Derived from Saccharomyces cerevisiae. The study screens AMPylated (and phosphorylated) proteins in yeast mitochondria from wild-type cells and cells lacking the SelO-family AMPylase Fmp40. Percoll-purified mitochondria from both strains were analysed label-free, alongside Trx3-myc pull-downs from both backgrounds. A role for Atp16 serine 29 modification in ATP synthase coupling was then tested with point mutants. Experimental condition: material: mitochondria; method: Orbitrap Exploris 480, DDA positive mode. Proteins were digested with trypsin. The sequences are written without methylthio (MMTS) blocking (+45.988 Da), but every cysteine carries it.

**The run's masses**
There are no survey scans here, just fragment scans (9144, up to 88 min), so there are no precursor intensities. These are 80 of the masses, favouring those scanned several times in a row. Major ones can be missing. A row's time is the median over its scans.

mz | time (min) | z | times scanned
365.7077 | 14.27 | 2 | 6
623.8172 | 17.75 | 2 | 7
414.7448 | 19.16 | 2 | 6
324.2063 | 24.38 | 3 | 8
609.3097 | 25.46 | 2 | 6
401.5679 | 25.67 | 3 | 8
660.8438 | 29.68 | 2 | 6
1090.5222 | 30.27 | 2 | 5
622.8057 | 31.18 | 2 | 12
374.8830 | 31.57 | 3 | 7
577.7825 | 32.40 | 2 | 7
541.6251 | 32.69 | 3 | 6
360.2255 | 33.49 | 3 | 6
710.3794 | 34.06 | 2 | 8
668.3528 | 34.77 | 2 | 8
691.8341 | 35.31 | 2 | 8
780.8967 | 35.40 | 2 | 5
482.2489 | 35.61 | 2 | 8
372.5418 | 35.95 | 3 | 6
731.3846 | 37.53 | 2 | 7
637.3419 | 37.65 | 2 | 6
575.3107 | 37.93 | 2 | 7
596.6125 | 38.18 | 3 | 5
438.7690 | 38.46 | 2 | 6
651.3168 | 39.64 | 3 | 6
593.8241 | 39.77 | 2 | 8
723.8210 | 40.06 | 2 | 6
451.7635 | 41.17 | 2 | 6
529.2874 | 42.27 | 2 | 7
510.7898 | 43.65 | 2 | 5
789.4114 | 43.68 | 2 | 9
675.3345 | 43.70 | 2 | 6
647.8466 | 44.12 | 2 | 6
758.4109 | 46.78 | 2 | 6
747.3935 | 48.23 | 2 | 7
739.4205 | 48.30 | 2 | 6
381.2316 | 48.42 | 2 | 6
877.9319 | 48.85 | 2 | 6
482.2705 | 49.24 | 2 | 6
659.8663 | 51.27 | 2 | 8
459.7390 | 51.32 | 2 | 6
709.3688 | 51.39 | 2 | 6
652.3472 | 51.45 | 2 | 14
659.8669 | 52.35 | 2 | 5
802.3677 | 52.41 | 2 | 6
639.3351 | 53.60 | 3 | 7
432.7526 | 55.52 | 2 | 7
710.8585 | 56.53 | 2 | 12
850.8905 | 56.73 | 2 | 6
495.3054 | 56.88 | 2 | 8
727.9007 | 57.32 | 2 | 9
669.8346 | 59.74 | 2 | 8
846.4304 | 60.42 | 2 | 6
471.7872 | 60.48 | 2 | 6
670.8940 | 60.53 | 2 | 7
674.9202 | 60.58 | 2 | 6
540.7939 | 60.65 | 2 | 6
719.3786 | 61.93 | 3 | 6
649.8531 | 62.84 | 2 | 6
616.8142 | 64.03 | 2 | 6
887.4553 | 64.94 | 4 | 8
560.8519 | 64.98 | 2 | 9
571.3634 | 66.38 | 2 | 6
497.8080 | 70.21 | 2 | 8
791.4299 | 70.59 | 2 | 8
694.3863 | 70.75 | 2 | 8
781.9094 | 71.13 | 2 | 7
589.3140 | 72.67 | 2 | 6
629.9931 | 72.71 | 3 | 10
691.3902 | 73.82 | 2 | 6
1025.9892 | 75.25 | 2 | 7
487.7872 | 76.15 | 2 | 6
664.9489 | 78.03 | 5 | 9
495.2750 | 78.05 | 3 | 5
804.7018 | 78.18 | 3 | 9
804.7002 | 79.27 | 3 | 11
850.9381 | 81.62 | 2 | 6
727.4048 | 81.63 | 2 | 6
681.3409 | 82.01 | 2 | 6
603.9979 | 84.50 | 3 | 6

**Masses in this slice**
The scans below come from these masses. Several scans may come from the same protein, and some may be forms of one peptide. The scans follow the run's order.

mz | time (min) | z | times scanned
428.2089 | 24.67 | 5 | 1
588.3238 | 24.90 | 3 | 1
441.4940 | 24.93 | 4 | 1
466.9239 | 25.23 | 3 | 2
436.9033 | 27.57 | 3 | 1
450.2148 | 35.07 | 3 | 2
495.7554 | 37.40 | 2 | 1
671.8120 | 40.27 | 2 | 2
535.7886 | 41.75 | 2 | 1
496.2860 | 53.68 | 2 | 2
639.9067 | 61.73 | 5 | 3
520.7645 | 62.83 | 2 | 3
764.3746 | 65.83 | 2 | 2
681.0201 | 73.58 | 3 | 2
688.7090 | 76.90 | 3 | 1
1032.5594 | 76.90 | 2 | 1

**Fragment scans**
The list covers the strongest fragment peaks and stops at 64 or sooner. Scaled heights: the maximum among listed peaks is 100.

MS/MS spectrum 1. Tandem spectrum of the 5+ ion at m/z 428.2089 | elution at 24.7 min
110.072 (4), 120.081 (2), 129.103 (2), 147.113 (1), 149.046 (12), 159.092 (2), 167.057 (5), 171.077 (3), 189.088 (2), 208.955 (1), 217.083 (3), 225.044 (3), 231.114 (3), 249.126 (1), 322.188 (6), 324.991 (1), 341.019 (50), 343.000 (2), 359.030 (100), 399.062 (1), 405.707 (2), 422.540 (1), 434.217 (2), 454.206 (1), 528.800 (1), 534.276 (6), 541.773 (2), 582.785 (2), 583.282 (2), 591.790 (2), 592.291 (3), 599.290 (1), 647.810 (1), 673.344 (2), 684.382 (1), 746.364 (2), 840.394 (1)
Sequences that fit:
- EFISTHQPDSSSHLTHWK - probable
Fragment assignments: Imm-H (110.07); Imm-F (120.08); y1-H2O (129.10); y1 (147.11); Imm-W (159.09); a2 (249.13); y9(2+) (541.77); y15(3+) (583.28); y10(2+) (599.29); y11(2+) (647.81); y5 (684.38)

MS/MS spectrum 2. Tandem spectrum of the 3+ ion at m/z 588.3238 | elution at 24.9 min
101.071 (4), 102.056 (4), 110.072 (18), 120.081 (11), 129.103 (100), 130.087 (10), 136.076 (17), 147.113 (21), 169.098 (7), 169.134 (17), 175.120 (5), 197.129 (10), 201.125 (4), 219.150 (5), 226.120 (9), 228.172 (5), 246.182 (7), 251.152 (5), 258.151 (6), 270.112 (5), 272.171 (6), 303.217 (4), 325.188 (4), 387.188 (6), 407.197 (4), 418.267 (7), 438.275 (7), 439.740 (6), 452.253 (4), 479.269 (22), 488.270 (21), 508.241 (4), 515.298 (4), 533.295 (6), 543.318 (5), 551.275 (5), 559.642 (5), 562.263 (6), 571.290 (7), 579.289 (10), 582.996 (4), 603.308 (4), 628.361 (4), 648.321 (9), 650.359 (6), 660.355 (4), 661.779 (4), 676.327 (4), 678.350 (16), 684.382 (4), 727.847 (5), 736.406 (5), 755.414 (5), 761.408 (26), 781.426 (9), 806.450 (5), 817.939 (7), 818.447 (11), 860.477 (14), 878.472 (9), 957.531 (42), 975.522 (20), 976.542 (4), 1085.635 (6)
Sequences that fit:
- KYDTAVKPVIDDATVK - confident
Fragment assignments: y1-H2O (129.10); y1-NH3 (130.09); Imm-Y (136.08); y1 (147.11); y4-NH3(2+) (201.13); y2-H2O (228.17); y2 (246.18); internal DTAV (387.19); b3 (407.20); y4 (418.27); b8(2+) (452.25); y9(2+) (479.27); b4 (508.24); y5 (533.30); y10(2+) (543.32); y12(2+) (628.36); y6 (648.32); a6 (650.36); b6 (678.35); y14(2+) (736.41); y7 (761.41); b7 (806.45); y15(2+) (817.94); y15(2+) M+1 (818.45); y8 (860.48); y9 (957.53); y10 (1085.64)

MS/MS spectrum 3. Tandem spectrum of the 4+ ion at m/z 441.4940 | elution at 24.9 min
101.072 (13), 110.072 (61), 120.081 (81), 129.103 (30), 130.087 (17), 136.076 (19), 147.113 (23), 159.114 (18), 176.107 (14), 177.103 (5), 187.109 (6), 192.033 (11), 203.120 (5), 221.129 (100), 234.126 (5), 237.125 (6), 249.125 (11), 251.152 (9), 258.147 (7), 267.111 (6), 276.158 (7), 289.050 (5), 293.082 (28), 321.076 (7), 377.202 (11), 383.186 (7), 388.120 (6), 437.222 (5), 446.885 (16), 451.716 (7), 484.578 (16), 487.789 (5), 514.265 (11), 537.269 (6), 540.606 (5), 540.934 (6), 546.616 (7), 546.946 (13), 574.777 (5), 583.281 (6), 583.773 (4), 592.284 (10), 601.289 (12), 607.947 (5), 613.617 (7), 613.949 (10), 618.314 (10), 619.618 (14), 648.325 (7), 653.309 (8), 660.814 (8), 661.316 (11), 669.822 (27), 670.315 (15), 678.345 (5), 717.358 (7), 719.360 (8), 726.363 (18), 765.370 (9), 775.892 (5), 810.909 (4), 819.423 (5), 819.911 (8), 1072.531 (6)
Sequences that fit: unknown

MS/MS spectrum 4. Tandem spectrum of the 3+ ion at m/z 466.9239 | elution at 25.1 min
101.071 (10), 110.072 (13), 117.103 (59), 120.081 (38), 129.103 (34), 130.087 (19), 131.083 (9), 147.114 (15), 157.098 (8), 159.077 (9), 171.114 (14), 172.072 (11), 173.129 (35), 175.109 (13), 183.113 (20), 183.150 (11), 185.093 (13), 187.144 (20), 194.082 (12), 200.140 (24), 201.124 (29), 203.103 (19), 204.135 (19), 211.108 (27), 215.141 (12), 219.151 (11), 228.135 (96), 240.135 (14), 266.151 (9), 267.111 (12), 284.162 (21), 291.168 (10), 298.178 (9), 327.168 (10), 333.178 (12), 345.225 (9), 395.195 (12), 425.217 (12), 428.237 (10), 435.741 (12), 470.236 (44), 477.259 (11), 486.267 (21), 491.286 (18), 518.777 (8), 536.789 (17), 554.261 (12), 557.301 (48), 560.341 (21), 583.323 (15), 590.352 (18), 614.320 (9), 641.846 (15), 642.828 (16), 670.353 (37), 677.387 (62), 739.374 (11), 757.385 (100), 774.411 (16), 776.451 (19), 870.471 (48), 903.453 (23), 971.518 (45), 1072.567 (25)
Sequences that fit:
- VQVTTLSSIHEGK - confident
Fragment assignments: Imm-Q (101.07); Imm-H (110.07); y1-H2O (129.10); y1-NH3 (130.09); y1 (147.11); internal VT-CO (173.13); internal TT-CO (175.11); internal VT-H2O (183.11); internal TT-H2O (185.09); internal TL-CO (187.14); a2 (200.14); internal VT (201.12); internal TT (203.10); y2 (204.14); b2-NH3 (211.11); internal TL (215.14); b2 (228.14); internal HE (267.11); y6-NH3(2+) (327.17); y3 (333.18); internal SSIH (425.22); y8(2+) (435.74); y4 (470.24); y9-H2O(2+) (477.26); y9(2+) (486.27); y10(2+) (536.79); y5 (583.32); y6 (670.35); y7-H2O (739.37); y7 (757.39); y8 (870.47); y9 (971.52); y10 (1072.57)

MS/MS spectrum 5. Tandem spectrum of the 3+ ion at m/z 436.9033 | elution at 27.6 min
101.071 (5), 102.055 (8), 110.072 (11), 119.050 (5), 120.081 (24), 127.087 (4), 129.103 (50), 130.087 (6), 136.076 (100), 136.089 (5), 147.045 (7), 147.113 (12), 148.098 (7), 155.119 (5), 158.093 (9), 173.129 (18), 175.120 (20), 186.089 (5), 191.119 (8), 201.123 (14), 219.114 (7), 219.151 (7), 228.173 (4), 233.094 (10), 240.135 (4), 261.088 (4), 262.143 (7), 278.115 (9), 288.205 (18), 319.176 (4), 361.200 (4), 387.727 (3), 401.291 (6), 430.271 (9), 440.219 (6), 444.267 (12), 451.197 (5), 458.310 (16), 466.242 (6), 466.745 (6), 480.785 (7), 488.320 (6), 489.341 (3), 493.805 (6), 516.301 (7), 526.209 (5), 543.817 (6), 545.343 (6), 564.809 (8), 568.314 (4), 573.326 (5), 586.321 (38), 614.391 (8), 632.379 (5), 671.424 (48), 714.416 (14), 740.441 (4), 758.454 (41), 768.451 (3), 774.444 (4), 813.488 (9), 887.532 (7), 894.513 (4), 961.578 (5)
Sequences that fit:
- YNAFVKPNLDK - confident
Fragment assignments: Imm-F (120.08); y1-H2O (129.10); y1-NH3 (130.09); Imm-Y (136.08); y1 (147.11); b2-NH3 (261.09); y2 (262.14); b2 (278.12); internal PNLD (440.22); y8(2+) (480.79); y9(2+) (516.30); y10-NH3(2+) (564.81); y5-H2O (568.31); y10(2+) (573.33); y5 (586.32); y6 (714.42); y7 (813.49)

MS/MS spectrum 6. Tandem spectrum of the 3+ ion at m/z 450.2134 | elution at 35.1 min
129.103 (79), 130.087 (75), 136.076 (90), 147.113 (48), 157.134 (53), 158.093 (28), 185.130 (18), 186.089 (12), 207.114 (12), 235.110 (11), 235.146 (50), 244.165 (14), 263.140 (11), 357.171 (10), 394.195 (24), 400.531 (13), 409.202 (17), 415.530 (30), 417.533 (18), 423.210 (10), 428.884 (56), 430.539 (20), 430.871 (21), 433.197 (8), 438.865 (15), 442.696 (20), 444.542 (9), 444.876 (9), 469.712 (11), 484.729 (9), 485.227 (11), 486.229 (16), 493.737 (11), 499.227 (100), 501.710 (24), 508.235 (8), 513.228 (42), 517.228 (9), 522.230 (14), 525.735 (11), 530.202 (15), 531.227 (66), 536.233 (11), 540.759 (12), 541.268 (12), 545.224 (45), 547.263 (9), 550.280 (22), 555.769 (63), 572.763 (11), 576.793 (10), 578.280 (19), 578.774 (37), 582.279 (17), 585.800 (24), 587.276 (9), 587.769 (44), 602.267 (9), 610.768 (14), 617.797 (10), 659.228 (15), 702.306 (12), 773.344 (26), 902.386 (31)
Sequences that fit:
- VYAIEATCHAPK - probable
Fragment assignments: y1-H2O (129.10); y1-NH3 (130.09); Imm-Y (136.08); y1 (147.11); a2 (235.15); y2 (244.17); b2 (263.14); parent-NH3(3+) (444.54); parent-NH3(3+) M+1 (444.88); y9(2+) (508.24); y6 (702.31); y7 (773.34); y8 (902.39)

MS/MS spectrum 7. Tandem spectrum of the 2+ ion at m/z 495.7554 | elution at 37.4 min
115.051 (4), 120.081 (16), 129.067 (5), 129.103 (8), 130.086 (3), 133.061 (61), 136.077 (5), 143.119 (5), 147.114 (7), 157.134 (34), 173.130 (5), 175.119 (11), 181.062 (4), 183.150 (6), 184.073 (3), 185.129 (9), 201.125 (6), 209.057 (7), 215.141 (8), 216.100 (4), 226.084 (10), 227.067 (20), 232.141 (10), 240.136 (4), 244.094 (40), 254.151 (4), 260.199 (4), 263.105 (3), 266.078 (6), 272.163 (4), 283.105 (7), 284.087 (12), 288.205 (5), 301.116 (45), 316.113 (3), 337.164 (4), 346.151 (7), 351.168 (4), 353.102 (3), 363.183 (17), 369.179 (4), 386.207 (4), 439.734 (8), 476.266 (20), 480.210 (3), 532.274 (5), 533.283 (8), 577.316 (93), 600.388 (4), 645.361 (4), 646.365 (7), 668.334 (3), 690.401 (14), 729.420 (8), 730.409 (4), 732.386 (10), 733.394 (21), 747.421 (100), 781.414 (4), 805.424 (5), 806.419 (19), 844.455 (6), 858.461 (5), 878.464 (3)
Sequences that fit:
- DQGITLMGR - confident
Fragment assignments: y1 (175.12); internal IT (215.14); a2 (216.10); b2-H2O (226.08); b2-NH3 (227.07); y2 (232.14); b2 (244.09); internal GIT-H2O (254.15); internal GIT (272.16); b3-H2O (283.11); b3-NH3 (284.09); b3 (301.12); y3 (363.18); y4 (476.27); y5 (577.32); y6 (690.40); y7 (747.42); y8-NH3 (858.46)

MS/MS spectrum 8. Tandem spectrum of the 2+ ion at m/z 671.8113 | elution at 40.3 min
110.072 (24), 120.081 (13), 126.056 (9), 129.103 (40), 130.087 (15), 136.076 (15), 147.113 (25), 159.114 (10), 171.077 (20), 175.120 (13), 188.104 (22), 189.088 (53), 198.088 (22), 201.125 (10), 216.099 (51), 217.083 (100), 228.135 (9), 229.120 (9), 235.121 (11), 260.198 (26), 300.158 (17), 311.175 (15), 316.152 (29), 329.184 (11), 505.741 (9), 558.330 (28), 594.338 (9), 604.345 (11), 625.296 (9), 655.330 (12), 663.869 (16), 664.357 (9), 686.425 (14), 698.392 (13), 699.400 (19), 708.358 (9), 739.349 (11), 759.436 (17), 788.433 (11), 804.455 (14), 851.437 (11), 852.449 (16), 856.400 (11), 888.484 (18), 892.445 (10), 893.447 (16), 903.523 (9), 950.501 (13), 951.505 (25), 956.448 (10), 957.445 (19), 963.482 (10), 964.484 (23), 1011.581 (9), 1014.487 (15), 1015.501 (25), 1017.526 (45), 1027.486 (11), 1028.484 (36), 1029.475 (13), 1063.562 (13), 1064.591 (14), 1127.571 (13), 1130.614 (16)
Sequences that fit:
- SEVATM(+15.99)DFADLK - confident
Fragment assignments: Imm-F (120.08); y1-H2O (129.10); y1-NH3 (130.09); y1 (147.11); a2 (189.09); b2 (217.08); y2 (260.20); internal EVA (300.16); b3 (316.15); y6 (708.36); y8-CH4SO (892.45); y8 (956.45); y9-CH4SO (963.48); y9 (1027.49)

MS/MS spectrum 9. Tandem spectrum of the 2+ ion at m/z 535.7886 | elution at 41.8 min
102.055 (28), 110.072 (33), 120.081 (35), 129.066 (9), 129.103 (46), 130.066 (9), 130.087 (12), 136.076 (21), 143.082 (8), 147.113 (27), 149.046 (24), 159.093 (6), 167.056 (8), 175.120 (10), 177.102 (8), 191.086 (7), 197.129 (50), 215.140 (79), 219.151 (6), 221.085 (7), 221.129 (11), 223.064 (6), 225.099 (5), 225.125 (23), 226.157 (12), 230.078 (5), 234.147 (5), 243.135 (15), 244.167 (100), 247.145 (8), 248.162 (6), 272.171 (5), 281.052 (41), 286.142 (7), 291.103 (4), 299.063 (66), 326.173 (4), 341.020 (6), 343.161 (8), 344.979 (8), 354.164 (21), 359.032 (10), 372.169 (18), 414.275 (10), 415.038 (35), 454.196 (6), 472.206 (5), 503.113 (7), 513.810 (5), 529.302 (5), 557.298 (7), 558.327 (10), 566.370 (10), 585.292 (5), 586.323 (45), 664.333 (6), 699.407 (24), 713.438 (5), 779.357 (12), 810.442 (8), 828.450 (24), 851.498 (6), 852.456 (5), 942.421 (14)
Sequences that fit:
- EIELGDGIPK - confident
Fragment assignments: a1 (102.06); y1-H2O (129.10); y1-NH3 (130.09); y1 (147.11); a2 (215.14); b2-H2O (225.13); y2-H2O (226.16); internal GDG (230.08); b2 (243.14); y2 (244.17); internal LGD (286.14); internal LGDG (343.16); b3-H2O (354.16); y4 (414.28); y5 (529.30); y6 (586.32); y7 (699.41); y8-H2O (810.44); y8 (828.45)

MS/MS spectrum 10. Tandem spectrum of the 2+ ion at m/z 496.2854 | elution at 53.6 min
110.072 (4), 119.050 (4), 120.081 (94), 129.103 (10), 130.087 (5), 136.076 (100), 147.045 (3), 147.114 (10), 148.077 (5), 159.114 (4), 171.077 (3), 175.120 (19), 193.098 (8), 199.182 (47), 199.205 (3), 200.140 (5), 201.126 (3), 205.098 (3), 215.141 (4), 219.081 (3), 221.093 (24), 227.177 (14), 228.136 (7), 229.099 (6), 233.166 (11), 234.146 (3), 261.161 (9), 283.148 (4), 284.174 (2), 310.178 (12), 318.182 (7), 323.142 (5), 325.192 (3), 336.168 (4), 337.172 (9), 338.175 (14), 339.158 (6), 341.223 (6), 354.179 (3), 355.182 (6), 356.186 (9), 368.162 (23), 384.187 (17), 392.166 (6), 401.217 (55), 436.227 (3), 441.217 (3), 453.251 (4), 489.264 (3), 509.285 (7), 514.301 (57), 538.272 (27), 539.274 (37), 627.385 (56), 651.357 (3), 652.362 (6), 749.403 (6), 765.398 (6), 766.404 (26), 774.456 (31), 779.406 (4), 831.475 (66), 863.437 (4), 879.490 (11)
Sequences that fit:
- LLNLPMYK - confident
Fragment assignments: y1-H2O (129.10); y1-NH3 (130.09); Imm-Y (136.08); y1 (147.11); a2 (199.18); b2 (227.18); y2 (310.18); internal NLP (325.19); b3 (341.22); internal PMY (392.17); y3 (441.22); y4 (538.27); y5 (651.36); y6 (765.40)

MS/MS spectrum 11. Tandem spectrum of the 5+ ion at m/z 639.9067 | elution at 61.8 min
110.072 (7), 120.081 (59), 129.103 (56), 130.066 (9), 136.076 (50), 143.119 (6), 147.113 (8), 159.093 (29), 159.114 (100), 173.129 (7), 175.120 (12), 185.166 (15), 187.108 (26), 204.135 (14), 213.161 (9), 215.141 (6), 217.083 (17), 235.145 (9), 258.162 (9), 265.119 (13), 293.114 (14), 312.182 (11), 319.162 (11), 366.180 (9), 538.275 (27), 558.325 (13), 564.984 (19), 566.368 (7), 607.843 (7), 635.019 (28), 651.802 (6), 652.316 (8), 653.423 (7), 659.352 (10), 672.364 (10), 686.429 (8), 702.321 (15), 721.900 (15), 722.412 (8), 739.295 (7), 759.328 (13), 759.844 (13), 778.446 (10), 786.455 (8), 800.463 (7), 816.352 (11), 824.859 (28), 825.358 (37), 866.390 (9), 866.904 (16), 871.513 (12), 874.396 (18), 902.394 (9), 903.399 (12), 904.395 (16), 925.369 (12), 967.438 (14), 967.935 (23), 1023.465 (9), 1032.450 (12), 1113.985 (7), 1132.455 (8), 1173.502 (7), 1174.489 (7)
Sequences that fit:
- VLKPGGTFAVYEWVMTDKYDENNPEHR - probable
Fragment assignments: Imm-H (110.07); Imm-F (120.08); Imm-Y (136.08); Imm-W (159.09); y1 (175.12); a2 (185.17); b2 (213.16); y2 (312.18); y4 (538.28); b11-H2O(2+) (558.33); y5 (652.32); y12(2+) (759.33); b8 (800.46); y13-NH3(2+) (816.35); y13(2+) (824.86); y13(2+) M+1 (825.36); b9 (871.51); y14(2+) (874.40); y15(2+) (967.44); y15(2+) M+1 (967.94); y9 (1173.50)

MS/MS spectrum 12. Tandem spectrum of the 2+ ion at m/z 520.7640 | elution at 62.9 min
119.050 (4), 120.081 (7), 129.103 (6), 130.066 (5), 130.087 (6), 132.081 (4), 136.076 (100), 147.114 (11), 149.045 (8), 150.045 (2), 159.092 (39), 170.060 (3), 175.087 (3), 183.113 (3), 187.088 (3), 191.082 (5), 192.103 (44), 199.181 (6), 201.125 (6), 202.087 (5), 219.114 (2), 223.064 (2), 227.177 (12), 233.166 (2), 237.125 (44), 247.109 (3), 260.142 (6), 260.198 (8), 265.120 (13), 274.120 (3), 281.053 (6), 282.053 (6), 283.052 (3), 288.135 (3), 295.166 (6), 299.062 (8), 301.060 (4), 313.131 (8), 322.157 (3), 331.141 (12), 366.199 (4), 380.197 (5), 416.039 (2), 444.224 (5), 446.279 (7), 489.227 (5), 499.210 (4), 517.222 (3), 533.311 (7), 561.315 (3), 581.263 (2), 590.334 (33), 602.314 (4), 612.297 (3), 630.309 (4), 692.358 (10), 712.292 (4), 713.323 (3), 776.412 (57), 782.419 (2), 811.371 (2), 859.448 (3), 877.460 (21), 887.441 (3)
Sequences that fit:
- YTWGSWLK - confident
Fragment assignments: y1-H2O (129.10); y1-NH3 (130.09); Imm-Y (136.08); y1 (147.11); Imm-W (159.09); a2 (237.13); b2-H2O (247.11); internal TW-CO (260.14); y2 (260.20); b2 (265.12); internal SW (274.12); internal TW (288.14); internal WGS-H2O (313.13); internal WGS (331.14); y6-NH3(2+) (380.20); internal GSWL (444.22); y3 (446.28); internal WGSW (517.22); y4 (533.31); y5 (590.33); y6 (776.41); y7-H2O (859.45); y7 (877.46)

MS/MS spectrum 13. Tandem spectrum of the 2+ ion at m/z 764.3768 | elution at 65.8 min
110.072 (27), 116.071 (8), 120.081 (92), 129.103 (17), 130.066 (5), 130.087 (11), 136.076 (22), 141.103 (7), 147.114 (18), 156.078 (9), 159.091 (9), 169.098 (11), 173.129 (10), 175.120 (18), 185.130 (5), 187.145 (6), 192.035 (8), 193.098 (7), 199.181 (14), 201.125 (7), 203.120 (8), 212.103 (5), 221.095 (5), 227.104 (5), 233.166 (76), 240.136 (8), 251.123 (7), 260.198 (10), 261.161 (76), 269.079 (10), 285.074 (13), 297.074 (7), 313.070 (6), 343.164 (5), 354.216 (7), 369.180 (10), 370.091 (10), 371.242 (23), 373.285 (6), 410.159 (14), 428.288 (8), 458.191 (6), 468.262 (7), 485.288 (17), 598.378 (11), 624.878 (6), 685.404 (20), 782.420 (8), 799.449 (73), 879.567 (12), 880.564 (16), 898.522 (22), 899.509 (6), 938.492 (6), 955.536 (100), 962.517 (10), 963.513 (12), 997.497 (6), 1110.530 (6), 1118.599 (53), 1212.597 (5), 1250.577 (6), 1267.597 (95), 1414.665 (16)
Sequences that fit:
- IFCYGVNSLNPVR - confident
Fragment assignments: Imm-F (120.08); Imm-Y (136.08); internal SL-CO (173.13); y1 (175.12); internal YG-CO (193.10); internal SL (201.13); internal NP (212.10); internal YG (221.10); a2 (233.17); b2 (261.16); internal FC-CO (269.08); internal CY-CO (285.07); internal FC (297.07); internal CY (313.07); y3-NH3 (354.22); internal CYG (370.09); y3 (371.24); b3 (410.16); y4-NH3 (468.26); y4 (485.29); y5 (598.38); y6 (685.40); y7-NH3 (782.42); y7 (799.45); y8 (898.52); y9 (955.54); y10 (1118.60); y11-NH3 (1250.58); y11 (1267.60); y12 (1414.67)

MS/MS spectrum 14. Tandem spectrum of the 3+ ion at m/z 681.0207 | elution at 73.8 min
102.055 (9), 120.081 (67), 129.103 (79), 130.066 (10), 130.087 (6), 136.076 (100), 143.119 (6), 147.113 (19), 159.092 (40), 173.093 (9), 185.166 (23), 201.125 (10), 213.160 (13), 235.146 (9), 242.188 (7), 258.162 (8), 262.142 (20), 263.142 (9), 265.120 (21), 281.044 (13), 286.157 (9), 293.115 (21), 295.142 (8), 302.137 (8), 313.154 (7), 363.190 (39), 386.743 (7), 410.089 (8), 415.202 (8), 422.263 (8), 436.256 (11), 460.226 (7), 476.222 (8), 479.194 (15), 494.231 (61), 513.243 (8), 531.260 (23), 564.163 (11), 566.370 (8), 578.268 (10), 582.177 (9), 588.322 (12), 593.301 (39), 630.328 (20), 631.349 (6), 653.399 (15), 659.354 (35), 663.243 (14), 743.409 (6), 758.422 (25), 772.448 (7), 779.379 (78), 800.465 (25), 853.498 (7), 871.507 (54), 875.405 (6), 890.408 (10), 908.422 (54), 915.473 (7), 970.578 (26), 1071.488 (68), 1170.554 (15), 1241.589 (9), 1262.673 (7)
Relative to scan 11, this peptide measures about 1154.46 Da lighter. Shared peaks include scan 11's b2, b8 and b9.
Sequences that fit:
- VLKPGGTFAVYEWVMTDK - confident
Fragment assignments: Imm-E (102.06); Imm-F (120.08); y1-H2O (129.10); y1-NH3 (130.09); Imm-Y (136.08); y1 (147.11); Imm-W (159.09); y3-H2O(2+) (173.09); a2 (185.17); b2 (213.16); internal VY-CO (235.15); internal LK (242.19); internal WV-CO (258.16); y2 (262.14); internal VY (263.14); internal YE-CO (265.12); internal WV (286.16); internal YE (293.12); internal PGGT (313.15); y3 (363.19); internal EWV (415.20); b9(2+) (436.26); y4-H2O (476.22); internal YEW (479.19); y4 (494.23); internal PGGTFA (531.26); y5 (593.30); b7 (653.40); y6 (779.38); b8 (800.47); b9-H2O (853.50); b9 (871.51); y7-H2O (890.41); y7 (908.42); b10 (970.58); y8 (1071.49); y9 (1170.55); y10 (1241.59); b12 (1262.67)

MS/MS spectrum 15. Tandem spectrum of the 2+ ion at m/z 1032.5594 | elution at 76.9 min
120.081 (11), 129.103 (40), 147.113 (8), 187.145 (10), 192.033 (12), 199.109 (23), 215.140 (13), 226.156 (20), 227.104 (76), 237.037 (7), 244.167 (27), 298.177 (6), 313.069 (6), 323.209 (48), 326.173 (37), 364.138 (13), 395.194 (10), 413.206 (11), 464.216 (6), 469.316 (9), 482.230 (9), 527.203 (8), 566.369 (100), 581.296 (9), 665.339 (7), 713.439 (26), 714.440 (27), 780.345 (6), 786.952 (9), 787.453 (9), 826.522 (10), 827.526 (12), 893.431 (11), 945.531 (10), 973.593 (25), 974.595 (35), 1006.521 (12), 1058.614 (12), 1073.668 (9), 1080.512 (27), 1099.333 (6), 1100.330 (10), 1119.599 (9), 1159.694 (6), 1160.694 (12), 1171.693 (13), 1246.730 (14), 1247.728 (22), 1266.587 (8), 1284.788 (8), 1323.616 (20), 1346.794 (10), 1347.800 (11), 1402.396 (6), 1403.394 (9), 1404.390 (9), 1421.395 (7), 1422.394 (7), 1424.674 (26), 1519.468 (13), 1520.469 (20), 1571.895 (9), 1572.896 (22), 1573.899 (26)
Sequences that fit:
- KTEEEYLLIDESLLQLK - probable
Fragment assignments: y1-H2O (129.10); y1 (147.11); b6 (780.35); b7 (893.43); y8 (945.53); b8 (1006.52); y9 (1058.61); b9 (1119.60); y10 (1171.69); y11 (1284.79)

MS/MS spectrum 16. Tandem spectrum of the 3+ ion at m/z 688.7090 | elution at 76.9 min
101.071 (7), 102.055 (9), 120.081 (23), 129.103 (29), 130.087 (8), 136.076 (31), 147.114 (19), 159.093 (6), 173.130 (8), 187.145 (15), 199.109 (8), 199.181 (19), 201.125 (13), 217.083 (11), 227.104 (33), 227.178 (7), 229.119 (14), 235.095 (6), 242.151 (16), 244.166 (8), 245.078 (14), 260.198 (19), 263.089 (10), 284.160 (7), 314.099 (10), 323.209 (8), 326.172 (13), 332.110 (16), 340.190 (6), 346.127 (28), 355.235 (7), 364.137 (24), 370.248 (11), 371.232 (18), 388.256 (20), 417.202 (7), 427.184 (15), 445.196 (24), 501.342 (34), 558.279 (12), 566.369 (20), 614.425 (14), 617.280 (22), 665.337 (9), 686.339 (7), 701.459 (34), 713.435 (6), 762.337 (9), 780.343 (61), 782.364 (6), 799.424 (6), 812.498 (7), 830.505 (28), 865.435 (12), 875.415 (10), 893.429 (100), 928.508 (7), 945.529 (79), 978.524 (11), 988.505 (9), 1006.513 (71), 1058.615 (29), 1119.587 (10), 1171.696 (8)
The same neutral mass as scan 15, at another charge and at about the same time. The peaks in common include that scan's b6, b7, b8, b9, y1, y8, y9 and y10.
Sequences that fit:
- KTEEEYLLIDESLLQLK - confident
Fragment assignments: Imm-Q (101.07); Imm-E (102.06); y1-H2O (129.10); y1-NH3 (130.09); Imm-Y (136.08); y1 (147.11); internal SL-CO (173.13); internal LL-CO (199.18); internal SL (201.13); internal ES (217.08); internal LL (227.18); internal ID (229.12); internal LQ (242.15); internal DE (245.08); y2 (260.20); internal DES-H2O (314.10); internal DES (332.11); internal LLQ (355.24); y3-H2O (370.25); y3-NH3 (371.23); y3 (388.26); internal IDES (445.20); y4 (501.34); y5 (614.43); b5 (617.28); y6 (701.46); b6-H2O (762.34); b6 (780.34); y7-H2O (812.50); y7 (830.51); a7 (865.44); b7-H2O (875.42); b7 (893.43); y8-NH3 (928.51); y8 (945.53); a8 (978.52); b8-H2O (988.51); b8 (1006.51); y9 (1058.62); b9 (1119.59); y10 (1171.70)

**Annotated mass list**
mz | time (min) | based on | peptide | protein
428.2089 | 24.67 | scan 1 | EFISTHQPDSSSHLTHWK | SLS1
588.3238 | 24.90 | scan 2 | KYDTAVKPVIDDATVK | SHE10
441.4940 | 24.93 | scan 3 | no label | -
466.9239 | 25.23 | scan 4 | VQVTTLSSIHEGK | AIM9
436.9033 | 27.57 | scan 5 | YNAFVKPNLDK | SHE10
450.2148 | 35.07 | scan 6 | VYAIEATCHAPK | ERG6
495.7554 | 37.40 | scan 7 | DQGITLMGR | SSH1
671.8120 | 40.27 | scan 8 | SEVATM(+15.99)DFADLK | AIM9
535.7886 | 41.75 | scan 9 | EIELGDGIPK | ERG6
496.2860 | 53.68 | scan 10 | LLNLPMYK | SLS1
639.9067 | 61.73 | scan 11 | VLKPGGTFAVYEWVMTDKYDENNPEHR | ERG6
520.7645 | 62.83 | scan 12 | YTWGSWLK | AIM9
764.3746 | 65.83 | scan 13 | IFCYGVNSLNPVR | AIM9
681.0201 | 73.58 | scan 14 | VLKPGGTFAVYEWVMTDK | ERG6
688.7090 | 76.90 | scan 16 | KTEEEYLLIDESLLQLK | AIM9
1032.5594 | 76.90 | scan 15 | KTEEEYLLIDESLLQLK | AIM9

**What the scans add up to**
- Scans 1 and 10: 2 peptides of Sigma-like sequence protein 1, mitochondrial (SLS1, P42900). These scans cover residues 128-145 and 423-430 of its 643 residues.
- Scans 2 and 5: 2 peptides of Outer spore wall assembly protein SHE10 (SHE10, P53075). These scans cover residues 71-86 and 130-140 of its 577 residues.
- Scans 4, 8, 12, 13, 15 and 16: 5 peptides of Altered inheritance of mitochondria protein 9, mitochondrial (AIM9, P40053). These scans cover residues 61-68, 139-151, 186-197, 205-217 and 528-544 of its 627 residues.
- Scans 6, 9, 11 and 14: 4 peptides of Sterol 24-C-methyltransferase ERG6 (ERG6, P25087). These scans cover residues 191-202, 213-239 and 244-253 of its 383 residues.